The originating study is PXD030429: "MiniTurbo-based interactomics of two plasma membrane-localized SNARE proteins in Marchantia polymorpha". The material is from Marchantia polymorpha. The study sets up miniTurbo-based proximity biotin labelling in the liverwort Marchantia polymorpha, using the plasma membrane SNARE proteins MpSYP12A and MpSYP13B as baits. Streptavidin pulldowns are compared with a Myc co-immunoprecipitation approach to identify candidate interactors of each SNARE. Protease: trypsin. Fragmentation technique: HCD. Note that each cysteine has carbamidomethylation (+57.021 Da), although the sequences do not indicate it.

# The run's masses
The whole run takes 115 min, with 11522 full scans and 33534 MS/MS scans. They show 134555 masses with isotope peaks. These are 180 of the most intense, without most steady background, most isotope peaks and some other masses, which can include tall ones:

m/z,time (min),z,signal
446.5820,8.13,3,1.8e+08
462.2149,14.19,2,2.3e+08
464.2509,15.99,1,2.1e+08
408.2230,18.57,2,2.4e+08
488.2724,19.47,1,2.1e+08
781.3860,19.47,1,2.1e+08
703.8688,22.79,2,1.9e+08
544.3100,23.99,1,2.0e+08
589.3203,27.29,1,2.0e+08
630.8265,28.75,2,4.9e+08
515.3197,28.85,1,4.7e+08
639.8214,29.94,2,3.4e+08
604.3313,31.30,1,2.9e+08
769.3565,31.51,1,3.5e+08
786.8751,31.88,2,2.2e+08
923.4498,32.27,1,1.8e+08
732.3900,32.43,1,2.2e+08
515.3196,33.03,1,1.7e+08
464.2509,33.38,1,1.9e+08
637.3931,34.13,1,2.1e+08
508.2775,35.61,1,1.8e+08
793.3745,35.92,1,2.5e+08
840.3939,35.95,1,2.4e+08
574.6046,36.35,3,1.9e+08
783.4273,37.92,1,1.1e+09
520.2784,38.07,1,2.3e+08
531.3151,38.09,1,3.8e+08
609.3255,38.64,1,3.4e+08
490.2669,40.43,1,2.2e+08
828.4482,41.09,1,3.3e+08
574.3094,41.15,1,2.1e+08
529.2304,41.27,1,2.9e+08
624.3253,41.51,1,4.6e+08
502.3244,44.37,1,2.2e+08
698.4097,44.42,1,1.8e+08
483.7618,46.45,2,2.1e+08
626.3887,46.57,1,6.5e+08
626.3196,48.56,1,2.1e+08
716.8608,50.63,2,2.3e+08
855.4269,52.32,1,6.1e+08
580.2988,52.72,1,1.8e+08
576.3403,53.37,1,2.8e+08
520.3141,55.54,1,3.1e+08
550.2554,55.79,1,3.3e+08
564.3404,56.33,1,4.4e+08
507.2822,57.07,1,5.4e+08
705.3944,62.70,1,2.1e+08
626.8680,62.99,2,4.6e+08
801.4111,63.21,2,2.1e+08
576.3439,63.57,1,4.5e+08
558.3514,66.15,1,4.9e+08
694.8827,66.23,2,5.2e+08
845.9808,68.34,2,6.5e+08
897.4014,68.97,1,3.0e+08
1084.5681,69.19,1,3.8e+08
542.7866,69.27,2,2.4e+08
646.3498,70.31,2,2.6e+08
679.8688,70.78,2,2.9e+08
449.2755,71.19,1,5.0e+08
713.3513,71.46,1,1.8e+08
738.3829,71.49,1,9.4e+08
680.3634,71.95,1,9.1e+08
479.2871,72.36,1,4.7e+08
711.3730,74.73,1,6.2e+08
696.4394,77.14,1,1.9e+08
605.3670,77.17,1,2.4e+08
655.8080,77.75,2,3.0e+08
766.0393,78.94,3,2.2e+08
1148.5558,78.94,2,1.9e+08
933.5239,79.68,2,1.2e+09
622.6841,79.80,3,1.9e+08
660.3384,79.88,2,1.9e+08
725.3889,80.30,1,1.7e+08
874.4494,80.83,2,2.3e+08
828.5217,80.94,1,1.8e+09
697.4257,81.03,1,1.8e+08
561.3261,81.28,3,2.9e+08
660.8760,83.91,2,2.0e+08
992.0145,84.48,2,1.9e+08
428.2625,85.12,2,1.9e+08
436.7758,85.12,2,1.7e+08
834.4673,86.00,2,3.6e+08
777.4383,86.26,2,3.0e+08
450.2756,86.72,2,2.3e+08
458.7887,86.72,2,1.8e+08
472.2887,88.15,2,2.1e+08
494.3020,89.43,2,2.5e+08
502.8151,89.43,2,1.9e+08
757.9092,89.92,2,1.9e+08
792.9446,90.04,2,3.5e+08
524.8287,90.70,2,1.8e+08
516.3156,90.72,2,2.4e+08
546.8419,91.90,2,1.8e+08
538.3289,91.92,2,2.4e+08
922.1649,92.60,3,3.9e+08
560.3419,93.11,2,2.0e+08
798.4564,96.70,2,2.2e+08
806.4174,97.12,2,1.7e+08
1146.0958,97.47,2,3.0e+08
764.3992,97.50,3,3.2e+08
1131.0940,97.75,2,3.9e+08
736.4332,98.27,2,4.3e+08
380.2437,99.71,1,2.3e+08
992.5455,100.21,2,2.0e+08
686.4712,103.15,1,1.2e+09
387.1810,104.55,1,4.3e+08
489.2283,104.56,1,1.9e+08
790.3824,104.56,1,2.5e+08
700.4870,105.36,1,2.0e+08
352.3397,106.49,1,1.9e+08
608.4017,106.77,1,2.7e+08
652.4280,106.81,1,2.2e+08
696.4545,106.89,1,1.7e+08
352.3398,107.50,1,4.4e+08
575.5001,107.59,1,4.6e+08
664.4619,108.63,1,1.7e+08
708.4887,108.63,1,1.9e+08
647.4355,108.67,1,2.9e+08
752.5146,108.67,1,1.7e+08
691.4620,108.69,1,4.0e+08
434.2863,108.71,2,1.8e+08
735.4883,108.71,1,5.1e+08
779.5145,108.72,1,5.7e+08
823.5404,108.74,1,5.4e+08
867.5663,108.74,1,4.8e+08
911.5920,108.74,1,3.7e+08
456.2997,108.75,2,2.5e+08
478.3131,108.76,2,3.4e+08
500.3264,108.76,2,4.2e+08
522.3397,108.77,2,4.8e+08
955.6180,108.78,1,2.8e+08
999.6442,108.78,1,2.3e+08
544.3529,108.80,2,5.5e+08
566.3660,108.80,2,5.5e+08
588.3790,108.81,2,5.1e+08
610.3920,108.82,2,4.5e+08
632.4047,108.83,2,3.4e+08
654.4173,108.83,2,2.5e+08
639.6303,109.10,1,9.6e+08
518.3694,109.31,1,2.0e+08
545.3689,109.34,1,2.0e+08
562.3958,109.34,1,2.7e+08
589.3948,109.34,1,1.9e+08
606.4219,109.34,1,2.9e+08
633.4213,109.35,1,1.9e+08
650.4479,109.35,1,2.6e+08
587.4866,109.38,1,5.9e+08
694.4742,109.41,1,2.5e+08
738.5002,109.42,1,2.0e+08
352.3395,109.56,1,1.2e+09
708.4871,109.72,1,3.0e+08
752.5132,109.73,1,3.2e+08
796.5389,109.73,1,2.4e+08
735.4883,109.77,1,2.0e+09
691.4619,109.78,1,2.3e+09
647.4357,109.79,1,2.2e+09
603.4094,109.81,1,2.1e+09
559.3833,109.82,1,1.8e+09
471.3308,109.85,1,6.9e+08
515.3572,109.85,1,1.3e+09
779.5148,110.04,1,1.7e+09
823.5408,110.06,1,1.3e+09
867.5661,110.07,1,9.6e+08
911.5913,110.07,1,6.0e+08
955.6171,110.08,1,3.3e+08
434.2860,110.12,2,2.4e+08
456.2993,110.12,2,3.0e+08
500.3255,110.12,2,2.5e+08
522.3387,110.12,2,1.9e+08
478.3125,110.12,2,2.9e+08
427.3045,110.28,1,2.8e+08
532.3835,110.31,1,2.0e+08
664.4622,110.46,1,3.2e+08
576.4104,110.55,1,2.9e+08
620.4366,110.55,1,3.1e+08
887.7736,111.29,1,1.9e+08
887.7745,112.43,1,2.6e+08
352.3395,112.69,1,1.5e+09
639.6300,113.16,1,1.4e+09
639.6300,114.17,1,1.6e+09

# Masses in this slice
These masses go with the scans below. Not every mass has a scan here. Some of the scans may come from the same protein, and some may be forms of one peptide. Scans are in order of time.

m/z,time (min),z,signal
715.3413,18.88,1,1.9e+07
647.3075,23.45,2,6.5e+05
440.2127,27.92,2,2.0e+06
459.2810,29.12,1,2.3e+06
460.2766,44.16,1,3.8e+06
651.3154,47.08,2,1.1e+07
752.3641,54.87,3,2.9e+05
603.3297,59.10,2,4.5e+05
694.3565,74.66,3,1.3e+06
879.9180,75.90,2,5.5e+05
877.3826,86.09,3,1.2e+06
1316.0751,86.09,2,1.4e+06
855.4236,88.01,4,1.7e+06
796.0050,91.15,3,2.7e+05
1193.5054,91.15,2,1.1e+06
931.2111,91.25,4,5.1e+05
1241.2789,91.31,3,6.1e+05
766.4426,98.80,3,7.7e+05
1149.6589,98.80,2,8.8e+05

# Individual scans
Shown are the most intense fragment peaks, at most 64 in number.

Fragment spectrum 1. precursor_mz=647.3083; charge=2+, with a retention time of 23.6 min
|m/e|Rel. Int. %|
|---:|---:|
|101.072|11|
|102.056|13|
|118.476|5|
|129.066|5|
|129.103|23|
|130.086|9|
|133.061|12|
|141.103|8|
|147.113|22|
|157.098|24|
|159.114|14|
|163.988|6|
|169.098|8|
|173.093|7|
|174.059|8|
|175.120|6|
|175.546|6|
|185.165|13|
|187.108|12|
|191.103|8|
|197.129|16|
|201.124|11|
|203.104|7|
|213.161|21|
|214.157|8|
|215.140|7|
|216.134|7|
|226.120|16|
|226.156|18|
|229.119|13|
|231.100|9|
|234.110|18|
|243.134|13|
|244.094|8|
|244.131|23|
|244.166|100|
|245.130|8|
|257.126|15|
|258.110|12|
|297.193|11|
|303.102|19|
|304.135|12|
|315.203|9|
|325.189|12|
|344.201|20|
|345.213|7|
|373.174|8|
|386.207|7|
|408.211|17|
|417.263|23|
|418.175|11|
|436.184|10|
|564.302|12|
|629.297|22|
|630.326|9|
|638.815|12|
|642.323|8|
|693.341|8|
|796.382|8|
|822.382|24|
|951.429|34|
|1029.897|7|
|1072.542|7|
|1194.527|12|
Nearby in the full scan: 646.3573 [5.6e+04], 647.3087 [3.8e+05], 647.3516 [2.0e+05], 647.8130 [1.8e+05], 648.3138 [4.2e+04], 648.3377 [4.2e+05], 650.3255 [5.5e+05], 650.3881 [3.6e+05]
Possible peptides:
1. VGSVEEEGVSSSK, probability 90%
Fragment assignments: y9 951.429; y8 822.382; b2 157.098; a2 129.103; b3 244.131; y1 147.113; y4 408.211; b3-H2O 226.120; immonium E 102.056; y12 1194.527; b4-H2O 325.189; y6 564.302; y1-NH3 130.086; y7 693.341; internal GSVE 373.174; a3 216.134

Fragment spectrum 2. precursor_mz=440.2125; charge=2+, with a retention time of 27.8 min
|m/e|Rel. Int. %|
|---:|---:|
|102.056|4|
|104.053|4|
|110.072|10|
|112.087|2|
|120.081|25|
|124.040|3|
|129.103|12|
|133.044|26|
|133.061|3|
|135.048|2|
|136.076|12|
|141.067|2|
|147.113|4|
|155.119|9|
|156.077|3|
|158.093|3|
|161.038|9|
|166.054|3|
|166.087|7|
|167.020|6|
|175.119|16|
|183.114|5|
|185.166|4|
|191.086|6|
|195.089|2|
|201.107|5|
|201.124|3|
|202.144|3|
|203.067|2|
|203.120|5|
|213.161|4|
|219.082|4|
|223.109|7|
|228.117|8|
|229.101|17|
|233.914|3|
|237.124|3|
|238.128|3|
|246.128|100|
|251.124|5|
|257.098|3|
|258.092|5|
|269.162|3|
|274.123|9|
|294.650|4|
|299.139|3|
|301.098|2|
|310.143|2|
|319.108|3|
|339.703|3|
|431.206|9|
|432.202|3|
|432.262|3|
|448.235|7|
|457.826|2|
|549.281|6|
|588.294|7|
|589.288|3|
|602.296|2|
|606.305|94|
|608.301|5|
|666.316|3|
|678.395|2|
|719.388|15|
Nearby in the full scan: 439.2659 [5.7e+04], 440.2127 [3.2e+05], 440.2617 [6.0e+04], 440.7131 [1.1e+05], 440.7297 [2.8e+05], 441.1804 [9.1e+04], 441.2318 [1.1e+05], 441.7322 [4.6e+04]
Possible peptides:
1. CLGTCIR, probability 98%
Fragment assignments: a2 246.128; y5 606.305; a1 133.044; y1 175.119; y6 719.388; b2 274.123; parent-H2O²⁺ 431.206; y3 448.235; y5-H2O 588.294; y4 549.281; y5-H2O²⁺ 294.650; y1-NH3 158.093; internal GTC 319.108; internal GTC-H2O 301.098; immonium R-NH3 112.087

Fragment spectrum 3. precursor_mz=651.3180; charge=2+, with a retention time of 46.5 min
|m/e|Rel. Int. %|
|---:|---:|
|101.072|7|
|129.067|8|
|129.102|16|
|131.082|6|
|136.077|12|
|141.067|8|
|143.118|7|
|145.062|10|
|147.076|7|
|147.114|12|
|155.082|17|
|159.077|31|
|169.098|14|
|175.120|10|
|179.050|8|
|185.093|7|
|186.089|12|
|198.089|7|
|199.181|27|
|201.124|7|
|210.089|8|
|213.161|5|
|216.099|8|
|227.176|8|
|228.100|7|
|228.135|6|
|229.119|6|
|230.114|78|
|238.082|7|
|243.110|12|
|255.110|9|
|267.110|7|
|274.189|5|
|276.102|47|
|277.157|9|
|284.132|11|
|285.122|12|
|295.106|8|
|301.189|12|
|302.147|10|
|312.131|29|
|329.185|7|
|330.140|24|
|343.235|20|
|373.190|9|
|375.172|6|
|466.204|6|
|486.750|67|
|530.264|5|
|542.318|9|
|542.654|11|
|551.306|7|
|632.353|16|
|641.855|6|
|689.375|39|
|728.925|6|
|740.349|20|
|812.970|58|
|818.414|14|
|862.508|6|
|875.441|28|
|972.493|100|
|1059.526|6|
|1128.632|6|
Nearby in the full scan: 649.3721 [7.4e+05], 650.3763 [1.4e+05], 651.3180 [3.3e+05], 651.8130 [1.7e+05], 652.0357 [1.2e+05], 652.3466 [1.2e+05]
Possible peptides:
1. GGAGSPGEGPFNVR, probability 99%
Fragment assignments: y9 972.493; y9²⁺ 486.750; y6 689.375; b5-H2O 312.131; y8 875.441; b5 330.140; y5 632.353; y7 818.414; b3 186.089; b4 243.110; y1 175.120; a5 302.147; internal AGS 216.099; internal AGS-H2O 198.089; b7-H2O 466.204; y10 1059.526; y10²⁺ 530.264; y2 274.189
Likely interfering peptide: TGAVPAISKSEKEAAVAPVK (3+, m/z 651.71): y1 147.114; b2 159.077; b3 230.114; b4 329.185; y3 343.235; y11 1128.632

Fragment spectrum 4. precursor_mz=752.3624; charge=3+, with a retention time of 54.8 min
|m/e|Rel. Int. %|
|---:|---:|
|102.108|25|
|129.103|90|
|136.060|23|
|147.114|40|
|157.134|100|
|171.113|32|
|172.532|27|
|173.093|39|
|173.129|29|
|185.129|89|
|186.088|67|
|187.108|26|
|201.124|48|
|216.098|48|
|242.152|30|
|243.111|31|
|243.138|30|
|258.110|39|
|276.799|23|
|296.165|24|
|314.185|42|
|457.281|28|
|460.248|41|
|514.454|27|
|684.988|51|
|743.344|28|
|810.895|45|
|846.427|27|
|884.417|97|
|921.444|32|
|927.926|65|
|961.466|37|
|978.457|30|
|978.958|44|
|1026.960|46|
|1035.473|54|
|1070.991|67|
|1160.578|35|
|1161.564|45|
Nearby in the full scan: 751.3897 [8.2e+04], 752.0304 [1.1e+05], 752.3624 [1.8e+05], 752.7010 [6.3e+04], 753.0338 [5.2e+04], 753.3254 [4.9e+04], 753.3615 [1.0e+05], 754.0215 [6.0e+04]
Possible peptides:
1. IANTSFDTNMSREEVVQQGK isolated at M+1, probability 85%
Fragment assignments: a2 157.134; y15²⁺ 884.417; y1-H2O 129.103; b2 185.129; y19²⁺ 1070.991; internal AN 186.088; y16²⁺ 927.926; y18²⁺ 1035.473; internal NT 216.098; y18-NH3²⁺ 1026.960; y14²⁺ 810.895; y17²⁺ isotope 978.958; y4 460.248; y1 147.114; y17²⁺ 978.457; y2-NH3 187.108

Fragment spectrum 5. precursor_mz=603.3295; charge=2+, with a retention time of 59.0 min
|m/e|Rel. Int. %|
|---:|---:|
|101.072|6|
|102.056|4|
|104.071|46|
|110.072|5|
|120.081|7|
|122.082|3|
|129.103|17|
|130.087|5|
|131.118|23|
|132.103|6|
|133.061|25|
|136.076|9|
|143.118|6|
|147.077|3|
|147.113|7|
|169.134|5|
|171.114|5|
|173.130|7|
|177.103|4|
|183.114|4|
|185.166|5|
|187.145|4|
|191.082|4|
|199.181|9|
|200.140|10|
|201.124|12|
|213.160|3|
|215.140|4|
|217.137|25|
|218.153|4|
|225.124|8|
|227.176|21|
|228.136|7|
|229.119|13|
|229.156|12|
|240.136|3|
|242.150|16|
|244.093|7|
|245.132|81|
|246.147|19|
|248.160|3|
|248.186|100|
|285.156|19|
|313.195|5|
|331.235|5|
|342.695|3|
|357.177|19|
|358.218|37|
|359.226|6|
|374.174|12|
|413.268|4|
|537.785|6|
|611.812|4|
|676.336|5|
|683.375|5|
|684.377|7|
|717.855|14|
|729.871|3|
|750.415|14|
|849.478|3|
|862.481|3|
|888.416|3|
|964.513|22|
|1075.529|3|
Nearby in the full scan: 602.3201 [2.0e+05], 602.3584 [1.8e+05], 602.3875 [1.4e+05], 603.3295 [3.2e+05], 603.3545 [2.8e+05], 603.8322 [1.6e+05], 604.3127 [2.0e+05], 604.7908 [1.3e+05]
Possible peptides:
1. LQDVGNTFLAK, probability 99%
Fragment assignments: y9 964.513; b3 357.177; y1-H2O 129.103; b2 242.150; y7 750.415; y2-NH3 201.124; y2-H2O 200.140; b2-NH3 225.124; y1 147.113; immonium F 120.081; immonium Q 101.072; y10-H2O²⁺ 537.785; y1-NH3 130.087; y3 331.235; y2 218.153; y8 849.478

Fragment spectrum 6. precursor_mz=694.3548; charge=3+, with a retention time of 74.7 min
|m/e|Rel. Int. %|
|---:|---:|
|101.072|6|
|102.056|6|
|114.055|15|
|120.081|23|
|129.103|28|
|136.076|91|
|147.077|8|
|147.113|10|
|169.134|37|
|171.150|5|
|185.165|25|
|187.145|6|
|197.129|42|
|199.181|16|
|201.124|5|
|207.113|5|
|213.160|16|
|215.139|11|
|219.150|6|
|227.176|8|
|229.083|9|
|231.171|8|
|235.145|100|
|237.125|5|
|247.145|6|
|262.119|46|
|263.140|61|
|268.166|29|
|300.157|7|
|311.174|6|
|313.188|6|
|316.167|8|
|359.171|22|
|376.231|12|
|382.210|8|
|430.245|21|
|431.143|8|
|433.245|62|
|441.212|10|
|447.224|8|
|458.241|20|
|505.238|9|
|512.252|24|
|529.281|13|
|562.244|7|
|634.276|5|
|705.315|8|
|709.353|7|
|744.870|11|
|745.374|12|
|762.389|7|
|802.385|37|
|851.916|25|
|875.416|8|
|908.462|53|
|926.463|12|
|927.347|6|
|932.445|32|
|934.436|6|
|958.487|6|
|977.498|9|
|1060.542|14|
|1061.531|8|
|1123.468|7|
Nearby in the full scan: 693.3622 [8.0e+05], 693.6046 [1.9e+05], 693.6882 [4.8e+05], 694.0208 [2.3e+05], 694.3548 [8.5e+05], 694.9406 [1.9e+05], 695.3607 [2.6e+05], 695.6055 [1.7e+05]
Possible peptides:
1. YVLVDADELKGGLAEENSR isolated at M+3, probability 99%
Fragment assignments: a2 235.145; immonium Y 136.076; b2 263.140; y17²⁺ 908.462; y15²⁺ 802.385; y9 932.445; internal VL-CO 185.165; y3-NH3 359.171; internal VL 213.160; y10 1060.542; y14²⁺ isotope 745.374; y14²⁺ 744.870; y4 505.238; internal DADE 431.143; y6 705.315; y8 875.416; y13²⁺ 709.353; immonium E 102.056; y5 634.276

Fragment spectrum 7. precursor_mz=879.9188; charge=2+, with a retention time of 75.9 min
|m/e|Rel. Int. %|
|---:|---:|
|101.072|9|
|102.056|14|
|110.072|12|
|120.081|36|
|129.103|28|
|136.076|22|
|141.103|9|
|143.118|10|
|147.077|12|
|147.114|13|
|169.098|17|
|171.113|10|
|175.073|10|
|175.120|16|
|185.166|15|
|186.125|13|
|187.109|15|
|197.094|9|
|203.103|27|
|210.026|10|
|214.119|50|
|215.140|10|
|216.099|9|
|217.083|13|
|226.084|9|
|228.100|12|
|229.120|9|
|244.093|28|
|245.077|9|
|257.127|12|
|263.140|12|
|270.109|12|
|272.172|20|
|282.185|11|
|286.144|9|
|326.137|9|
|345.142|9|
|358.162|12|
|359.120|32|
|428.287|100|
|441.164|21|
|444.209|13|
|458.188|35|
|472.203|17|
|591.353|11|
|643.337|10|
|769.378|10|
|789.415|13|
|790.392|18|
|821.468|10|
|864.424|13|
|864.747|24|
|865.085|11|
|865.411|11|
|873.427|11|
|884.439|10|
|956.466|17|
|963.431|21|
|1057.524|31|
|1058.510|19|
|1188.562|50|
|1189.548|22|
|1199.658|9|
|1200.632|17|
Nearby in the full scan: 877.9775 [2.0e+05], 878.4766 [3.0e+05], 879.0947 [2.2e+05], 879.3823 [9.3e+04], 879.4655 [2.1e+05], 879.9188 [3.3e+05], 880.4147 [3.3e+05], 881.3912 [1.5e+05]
Possible peptides:
1. VNEDIMTDSYYPALK, probability 99%
Fragment assignments: y4 428.287; y10 1188.562; b2 214.119; b4 458.188; internal NED 359.120; y9 1057.524; y1-H2O 129.103; immonium Y 136.076; b4-NH3 441.164; y8 956.466; internal NEDI 472.203; immonium E 102.056; a2 186.125; y1 147.114; internal EDI 358.162; y5 591.353; b2-NH3 197.094; b3-NH3 326.137

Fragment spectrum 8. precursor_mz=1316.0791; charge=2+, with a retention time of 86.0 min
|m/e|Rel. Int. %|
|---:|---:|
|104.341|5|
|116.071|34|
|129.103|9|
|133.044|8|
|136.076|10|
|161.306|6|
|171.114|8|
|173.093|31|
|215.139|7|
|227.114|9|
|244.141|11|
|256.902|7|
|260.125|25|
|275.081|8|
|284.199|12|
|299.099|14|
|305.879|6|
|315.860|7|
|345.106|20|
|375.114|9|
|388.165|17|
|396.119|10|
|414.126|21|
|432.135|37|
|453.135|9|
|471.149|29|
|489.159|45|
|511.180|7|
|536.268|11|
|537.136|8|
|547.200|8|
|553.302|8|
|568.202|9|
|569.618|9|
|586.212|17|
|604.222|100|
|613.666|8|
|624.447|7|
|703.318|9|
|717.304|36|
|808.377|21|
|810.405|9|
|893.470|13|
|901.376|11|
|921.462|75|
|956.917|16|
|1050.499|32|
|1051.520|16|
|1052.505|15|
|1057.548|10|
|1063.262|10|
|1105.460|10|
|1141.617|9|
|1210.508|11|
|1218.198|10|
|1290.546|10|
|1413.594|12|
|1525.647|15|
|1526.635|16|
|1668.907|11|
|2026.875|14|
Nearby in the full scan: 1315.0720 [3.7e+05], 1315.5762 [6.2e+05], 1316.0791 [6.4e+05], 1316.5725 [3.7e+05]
Possible peptides:
1. SRQYCLIECSDICNLIGDGDSGP isolated at M+2, probability 90%
Fragment assignments: y7 604.222; b7 921.462; y8 717.304; y1 116.071; b8 1050.499; y2 173.093; y3 260.125; b6 808.377; internal GDGD 345.106; internal ICN 388.165; y7-H2O 586.212; b15²⁺ 956.917; a7 893.470; internal LIG 284.199; b2 244.141; immonium Y 136.076; b2-NH3 227.114; internal DGDS 375.114; immonium C(cam) 133.044; y6 547.200; internal CN 275.081; internal IG 171.114

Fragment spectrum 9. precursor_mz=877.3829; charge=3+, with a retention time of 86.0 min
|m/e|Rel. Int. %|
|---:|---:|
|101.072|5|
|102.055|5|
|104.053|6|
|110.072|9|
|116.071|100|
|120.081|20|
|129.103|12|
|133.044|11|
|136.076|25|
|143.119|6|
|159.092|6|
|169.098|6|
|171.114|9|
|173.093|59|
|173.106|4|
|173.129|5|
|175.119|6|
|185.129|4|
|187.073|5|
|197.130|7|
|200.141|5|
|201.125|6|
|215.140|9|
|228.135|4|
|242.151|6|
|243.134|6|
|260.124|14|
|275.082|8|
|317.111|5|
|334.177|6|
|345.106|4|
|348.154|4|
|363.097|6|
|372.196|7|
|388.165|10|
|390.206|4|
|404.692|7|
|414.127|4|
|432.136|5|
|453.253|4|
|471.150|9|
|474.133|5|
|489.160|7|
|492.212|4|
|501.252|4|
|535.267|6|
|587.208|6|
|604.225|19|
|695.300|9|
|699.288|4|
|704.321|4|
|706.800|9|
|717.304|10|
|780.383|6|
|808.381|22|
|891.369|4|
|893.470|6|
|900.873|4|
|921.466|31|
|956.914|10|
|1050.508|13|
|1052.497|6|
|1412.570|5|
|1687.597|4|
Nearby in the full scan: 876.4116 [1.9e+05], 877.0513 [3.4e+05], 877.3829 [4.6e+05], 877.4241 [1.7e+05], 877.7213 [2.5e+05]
Possible peptides:
1. SRQYCLIECSDICNLIGDGDSGP isolated at M+1, probability 90%
2. SRQYCLIECSDICN(deam)LIGDGDSGP, probability 5%
Deamidation and a 13C precursor both add about 1 Da.
Fragment assignments, assuming the first: y1 116.071; y2 173.093; b7 921.466; immonium Y 136.076; b6 808.381; y7 604.225; y3 260.124; b8 1050.508; immonium C(cam) 133.044; b15²⁺ 956.914; y8 717.304; internal ICN 388.165; b11²⁺ 706.800; internal IG 171.114; internal IE-CO 215.140; b5 695.300; internal CN 275.082; b6²⁺ 404.692; b3 372.196; b4 535.267; internal CSD 363.097; a6 780.383; internal IG-CO 143.119; a7 893.470; internal IE 243.134; b11 1412.570; immonium E 102.055; internal GDSG 317.111; immonium Q 101.072; internal NL-CO 200.141; internal NL 228.135; b5²⁺ 348.154; y8-H2O 699.288; internal ICNL 501.252; b14-H2O²⁺ 891.369; internal GDGD 345.106

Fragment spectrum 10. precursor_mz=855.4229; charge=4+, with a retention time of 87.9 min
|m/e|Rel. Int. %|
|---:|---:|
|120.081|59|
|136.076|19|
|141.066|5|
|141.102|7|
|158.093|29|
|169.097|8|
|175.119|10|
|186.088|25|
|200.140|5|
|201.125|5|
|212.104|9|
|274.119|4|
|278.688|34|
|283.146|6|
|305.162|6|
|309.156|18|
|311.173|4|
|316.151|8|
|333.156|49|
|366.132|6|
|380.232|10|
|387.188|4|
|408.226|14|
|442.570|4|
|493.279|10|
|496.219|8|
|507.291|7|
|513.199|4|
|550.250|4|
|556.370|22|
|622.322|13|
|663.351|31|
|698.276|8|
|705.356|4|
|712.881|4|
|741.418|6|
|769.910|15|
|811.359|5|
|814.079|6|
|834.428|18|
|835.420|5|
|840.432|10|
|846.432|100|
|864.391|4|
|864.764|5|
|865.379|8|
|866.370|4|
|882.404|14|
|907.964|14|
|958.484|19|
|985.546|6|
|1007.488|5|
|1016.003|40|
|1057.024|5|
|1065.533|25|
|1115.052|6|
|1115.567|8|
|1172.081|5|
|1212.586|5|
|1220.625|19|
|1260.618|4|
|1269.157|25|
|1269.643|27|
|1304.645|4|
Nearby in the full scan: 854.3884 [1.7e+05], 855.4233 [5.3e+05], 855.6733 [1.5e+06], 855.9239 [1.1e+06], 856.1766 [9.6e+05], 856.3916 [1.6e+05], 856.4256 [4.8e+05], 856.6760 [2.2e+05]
Possible peptides:
1. NAFYSDIAPPNVVDTFENVPQDLSGGDKPRR, probability 99%
Fragment assignments: y23³⁺ 846.432; immonium F 120.081; b3 333.156; y18²⁺ 1016.003; y4²⁺ 278.688; y12²⁺ 663.351; a2 158.093; b2 186.088; y19²⁺ 1065.533; y23²⁺ 1269.157; y4 556.370; y22²⁺ 1220.625; y17²⁺ 958.484; immonium Y 136.076; y15²⁺ 834.428; internal PPN 309.156; y14²⁺ 769.910; y16²⁺ 907.964; internal PPNV 408.226; b8 882.404; internal PPNVVD 622.322; y1 175.119; y9²⁺ 493.279; internal PN 212.104; b4 496.219; internal SDI 316.151; b6 698.276; b8-NH3 865.379; internal AP 169.097; internal AP-CO 141.102; internal PPNVV 507.291; y20²⁺ 1115.052; internal YSD 366.132; y9 985.546; a3 305.162; y22³⁺ 814.079; internal LS 201.125; y21²⁺ 1172.081; b7 811.359; y18-NH3²⁺ 1007.488; y19-NH3²⁺ 1057.024; b8-H2O 864.391; y23-NH3²⁺ 1260.618; internal SDIA 387.188; y24²⁺ 1304.645; y13²⁺ 712.881; internal PNV 311.173; y12³⁺ 442.570; internal FYSD 513.199

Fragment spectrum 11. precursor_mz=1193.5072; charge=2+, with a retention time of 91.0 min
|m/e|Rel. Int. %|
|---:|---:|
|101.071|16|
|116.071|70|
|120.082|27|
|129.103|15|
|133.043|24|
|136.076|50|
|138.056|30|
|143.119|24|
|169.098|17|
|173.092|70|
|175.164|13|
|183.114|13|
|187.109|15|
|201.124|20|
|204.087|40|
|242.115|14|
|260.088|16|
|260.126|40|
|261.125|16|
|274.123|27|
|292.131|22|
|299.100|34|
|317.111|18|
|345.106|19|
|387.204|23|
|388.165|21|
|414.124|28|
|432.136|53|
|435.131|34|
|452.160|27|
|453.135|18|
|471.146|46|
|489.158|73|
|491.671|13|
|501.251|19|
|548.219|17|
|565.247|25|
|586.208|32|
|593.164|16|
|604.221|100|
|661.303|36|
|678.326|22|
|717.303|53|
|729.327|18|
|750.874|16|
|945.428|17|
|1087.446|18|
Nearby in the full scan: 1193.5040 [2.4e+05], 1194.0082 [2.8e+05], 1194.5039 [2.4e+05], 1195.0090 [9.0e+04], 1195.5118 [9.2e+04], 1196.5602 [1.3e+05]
Possible peptides:
1. QYCLIECSDICNLIGDGDSGP, probability 90%
Fragment assignments: y7 604.221; y1 116.071; y2 173.092; y8 717.303; immonium Y 136.076; y3 260.126; b5-NH3 661.303; b3-NH3 435.131; y7-H2O 586.208; b3 452.160; b2-H2O 274.123; b4 565.247; immonium C(cam) 133.043; internal CLI 387.204; b5 678.326; b2 292.131; internal ICN 388.165; internal ICNL 501.251; internal GDGD 345.106; y11-NH3 1087.446; internal GDSG 317.111; b4-NH3 548.219; internal GDS 260.088; a1 101.071; y3-H2O 242.115

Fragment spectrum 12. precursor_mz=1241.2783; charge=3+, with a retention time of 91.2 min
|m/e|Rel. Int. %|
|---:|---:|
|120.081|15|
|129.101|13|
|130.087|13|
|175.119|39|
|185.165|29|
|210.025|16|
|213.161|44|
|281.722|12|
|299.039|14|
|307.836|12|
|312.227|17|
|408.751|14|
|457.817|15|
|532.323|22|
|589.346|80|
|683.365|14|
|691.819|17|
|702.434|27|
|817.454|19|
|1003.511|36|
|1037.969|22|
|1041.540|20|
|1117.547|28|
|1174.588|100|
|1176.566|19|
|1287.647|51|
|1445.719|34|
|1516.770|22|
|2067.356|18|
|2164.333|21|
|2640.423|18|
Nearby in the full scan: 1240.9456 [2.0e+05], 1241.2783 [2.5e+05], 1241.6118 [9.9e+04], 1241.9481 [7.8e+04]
Possible peptides:
1. VIVSENGDKVDTGMSGIDDSALASAIGNGEDLGPFIR isolated at M+2, probability 85%
Fragment assignments: y11 1174.588; y5 589.346; y12 1287.647; b2 213.161; y1 175.119; y9 1003.511; b14 1445.719; a2 185.165; y10 1117.547; y6 702.434; y15 1516.770; y4 532.323; b10 1041.540; y7 817.454; b3 312.227; immonium F 120.081

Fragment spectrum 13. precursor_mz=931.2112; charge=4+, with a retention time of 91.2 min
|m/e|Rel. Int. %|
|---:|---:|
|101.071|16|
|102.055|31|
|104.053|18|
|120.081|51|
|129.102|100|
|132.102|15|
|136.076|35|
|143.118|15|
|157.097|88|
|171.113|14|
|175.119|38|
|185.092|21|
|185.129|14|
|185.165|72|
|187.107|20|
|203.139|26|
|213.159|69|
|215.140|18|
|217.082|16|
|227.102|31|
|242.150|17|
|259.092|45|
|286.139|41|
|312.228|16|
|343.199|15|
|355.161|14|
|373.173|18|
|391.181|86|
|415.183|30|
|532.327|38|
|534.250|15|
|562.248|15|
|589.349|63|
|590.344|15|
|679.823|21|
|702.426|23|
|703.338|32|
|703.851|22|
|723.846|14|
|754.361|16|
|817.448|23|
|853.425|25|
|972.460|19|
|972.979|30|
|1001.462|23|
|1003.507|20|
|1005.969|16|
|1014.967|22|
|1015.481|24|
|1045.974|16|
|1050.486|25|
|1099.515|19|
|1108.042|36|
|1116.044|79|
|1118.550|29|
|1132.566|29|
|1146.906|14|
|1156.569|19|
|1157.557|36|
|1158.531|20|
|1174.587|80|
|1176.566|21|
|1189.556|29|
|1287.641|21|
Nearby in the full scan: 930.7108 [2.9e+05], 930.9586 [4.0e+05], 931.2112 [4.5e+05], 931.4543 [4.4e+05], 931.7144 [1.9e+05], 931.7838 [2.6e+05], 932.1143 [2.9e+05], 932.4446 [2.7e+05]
Possible peptides:
1. VIVSENGDKVDTGMSGIDDSALASAIGNGEDLGPFIR isolated at M+2, probability 80%
2. VIVSEN(deam)GDKVDTGMSGIDDSALASAIGNGEDLGPFIR isolated at M+1, probability 10%
Deamidation and a 13C precursor both add about 1 Da.
Fragment assignments, assuming the first: y11 1174.587; a2 185.165; b2 213.159; y5 589.349; immonium F 120.081; internal GID 286.139; y4 532.327; y1 175.119; y11-NH3 1157.557; immonium E 102.055; internal GEDL 415.183; y6 702.426; y7 817.448; b20-H2O²⁺ 1001.462; y9 1003.507; b11 1156.569; immonium M 104.053; internal VDTG 373.173; internal AIG 242.150; b3 312.228; b21²⁺ 1045.974; y6-NH3²⁺ 343.199

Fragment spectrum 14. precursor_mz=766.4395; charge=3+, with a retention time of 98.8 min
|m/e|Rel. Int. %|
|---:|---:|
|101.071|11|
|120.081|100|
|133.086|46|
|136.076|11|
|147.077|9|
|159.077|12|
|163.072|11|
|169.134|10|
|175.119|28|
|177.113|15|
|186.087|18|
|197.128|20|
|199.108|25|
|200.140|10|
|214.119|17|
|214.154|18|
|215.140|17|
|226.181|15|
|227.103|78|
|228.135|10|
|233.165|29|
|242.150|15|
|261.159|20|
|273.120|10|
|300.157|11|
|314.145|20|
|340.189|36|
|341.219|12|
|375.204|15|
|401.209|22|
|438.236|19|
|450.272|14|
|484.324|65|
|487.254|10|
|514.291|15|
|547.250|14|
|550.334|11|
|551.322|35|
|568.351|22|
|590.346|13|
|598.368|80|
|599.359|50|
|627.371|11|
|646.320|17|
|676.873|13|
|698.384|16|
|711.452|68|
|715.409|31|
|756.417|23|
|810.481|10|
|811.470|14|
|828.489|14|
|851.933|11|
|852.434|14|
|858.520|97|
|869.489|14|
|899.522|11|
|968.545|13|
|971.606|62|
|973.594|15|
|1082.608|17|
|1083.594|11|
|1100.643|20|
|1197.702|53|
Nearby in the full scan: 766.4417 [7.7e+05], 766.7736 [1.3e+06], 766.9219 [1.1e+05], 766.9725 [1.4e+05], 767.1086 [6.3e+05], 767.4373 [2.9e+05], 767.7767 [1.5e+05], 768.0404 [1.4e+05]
Possible peptides:
1. QLVNLFIASNPELFLNPVIR, probability 99%
Fragment assignments: immonium F 120.081; y7 858.520; y5 598.368; internal PE 227.103; y6 711.452; y4 484.324; y8 971.606; y10 1197.702; y10²⁺ 599.359; internal PEL 340.189; b5-NH3 551.322; b6 715.409; internal LF-CO 233.165; y1 175.119; internal PE-CO 199.108; b5 568.351; internal PV 197.128; y9 1100.643; internal LF 261.159; b4-NH3 438.236; a2 214.154; internal VN 214.119; b10-H2O 1082.608; b6-NH3 698.384; b2 242.150; internal NLF 375.204; b7-NH3 811.470; y10-H2O²⁺ 590.346; b3 341.219; internal AS 159.077; a1 101.071; b10-NH3 1083.594; b5-H2O 550.334; b7-H2O 810.481; internal PV-CO 169.134; internal ASN 273.120; internal NL 228.135; internal PELF 487.254; internal NL-CO 200.140

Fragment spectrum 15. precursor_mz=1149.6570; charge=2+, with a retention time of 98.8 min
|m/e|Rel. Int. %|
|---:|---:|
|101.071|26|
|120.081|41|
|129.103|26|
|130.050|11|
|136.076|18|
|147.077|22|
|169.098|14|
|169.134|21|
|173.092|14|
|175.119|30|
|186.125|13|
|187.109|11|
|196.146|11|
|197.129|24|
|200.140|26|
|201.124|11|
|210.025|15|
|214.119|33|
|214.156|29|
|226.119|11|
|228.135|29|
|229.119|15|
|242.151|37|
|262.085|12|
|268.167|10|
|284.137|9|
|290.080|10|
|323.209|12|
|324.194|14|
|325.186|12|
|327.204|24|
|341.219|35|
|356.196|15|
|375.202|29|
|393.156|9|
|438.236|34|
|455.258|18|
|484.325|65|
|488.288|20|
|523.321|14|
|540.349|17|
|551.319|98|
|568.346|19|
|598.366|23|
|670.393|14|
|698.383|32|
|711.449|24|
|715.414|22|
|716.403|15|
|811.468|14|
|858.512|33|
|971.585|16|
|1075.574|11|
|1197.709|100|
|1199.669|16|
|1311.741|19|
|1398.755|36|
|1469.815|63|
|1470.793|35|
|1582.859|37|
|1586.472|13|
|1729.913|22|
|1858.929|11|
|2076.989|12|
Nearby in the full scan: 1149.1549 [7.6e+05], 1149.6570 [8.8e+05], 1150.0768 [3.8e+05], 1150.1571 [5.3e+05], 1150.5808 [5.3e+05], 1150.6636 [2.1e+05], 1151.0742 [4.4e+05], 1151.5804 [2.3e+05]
Possible peptides:
1. QLVNLFIASNPELFLNPVIR isolated at M+1, probability 99%
Fragment assignments: y10 1197.709; b5-NH3 551.319; y4 484.325; y13 1469.815; immonium F 120.081; b2 242.151; y12 1398.755; b3 341.219; b4-NH3 438.236; internal VN 214.119; y7 858.512; b6-NH3 698.383; y1 175.119; a2 214.156; internal NL 228.135; internal NLF 375.202; internal NL-CO 200.140; a1 101.071; y6 711.449; internal LVN 327.204; internal PV 197.129; y5 598.366; b6 715.414; internal PV-CO 169.134; internal NLFI 488.288; y11 1311.741; b5 568.346; b4 455.258; a5 540.349; b3-NH3 324.194; b7-NH3 811.468; internal VN-CO 186.125; internal LNP 325.186; b3-H2O 323.209

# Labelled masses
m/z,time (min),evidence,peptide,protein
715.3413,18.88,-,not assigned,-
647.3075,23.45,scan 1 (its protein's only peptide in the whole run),VGSVEEEGVSSSK,Zinc finger PHD-type domain-containing protein (A0A176WKR3) (rests on one peptide)
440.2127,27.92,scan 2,CLGTCIR,Uncharacterized protein (A0A176WDM8)
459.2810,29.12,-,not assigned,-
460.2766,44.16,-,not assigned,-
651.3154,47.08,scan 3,GGAGSPGEGPFNVR,Uncharacterized protein (A0A176WDM8)
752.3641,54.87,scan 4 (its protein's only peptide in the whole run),IANTSFDTNMSREEVVQQGK isolated at M+1,AAA+ ATPase domain-containing protein (A0A176VGT3) (rests on one peptide)
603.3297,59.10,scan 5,LQDVGNTFLAK,Exocyst complex component (A0AAF6AMN4)
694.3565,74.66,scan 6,YVLVDADELKGGLAEENSR isolated at M+3,Exocyst complex component (A0AAF6AMN4)
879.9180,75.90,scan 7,VNEDIMTDSYYPALK,Exocyst complex component (A0AAF6AMN4)
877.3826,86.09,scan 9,SRQYCLIECSDICNLIGDGDSGP isolated at M+1,Uncharacterized protein (A0A176WDM8)
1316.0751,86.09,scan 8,SRQYCLIECSDICNLIGDGDSGP isolated at M+2,Uncharacterized protein (A0A176WDM8)
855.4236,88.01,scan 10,NAFYSDIAPPNVVDTFENVPQDLSGGDKPRR,Uncharacterized protein (A0A176WDM8)
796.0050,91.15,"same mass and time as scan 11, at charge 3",QYCLIECSDICNLIGDGDSGP,Uncharacterized protein (A0A176WDM8)
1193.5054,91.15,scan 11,QYCLIECSDICNLIGDGDSGP,Uncharacterized protein (A0A176WDM8)
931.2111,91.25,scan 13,VIVSENGDKVDTGMSGIDDSALASAIGNGEDLGPFIR isolated at M+2 (uncertain),Exocyst complex component (A0AAF6AMN4)
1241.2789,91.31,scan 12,VIVSENGDKVDTGMSGIDDSALASAIGNGEDLGPFIR isolated at M+2,Exocyst complex component (A0AAF6AMN4)
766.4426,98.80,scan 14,QLVNLFIASNPELFLNPVIR,Exocyst complex component (A0AAF6AMN4)
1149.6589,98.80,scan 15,QLVNLFIASNPELFLNPVIR isolated at M+1,Exocyst complex component (A0AAF6AMN4)

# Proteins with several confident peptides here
- Scans 2, 3, 8, 9, 10 and 11: 5 peptides of Uncharacterized protein (AXG93_3233s1040, A0A176WDM8). These scans cover residues 109-139, 155-175 and 187-209 of its 209 residues.
- Scans 5, 6, 7, 12, 13, 14 and 15: 5 peptides of Exocyst complex component (Mp_1g07700, A0AAF6AMN4). These scans cover residues 10-46, 92-121, 155-169 and 725-744 of its 795 residues.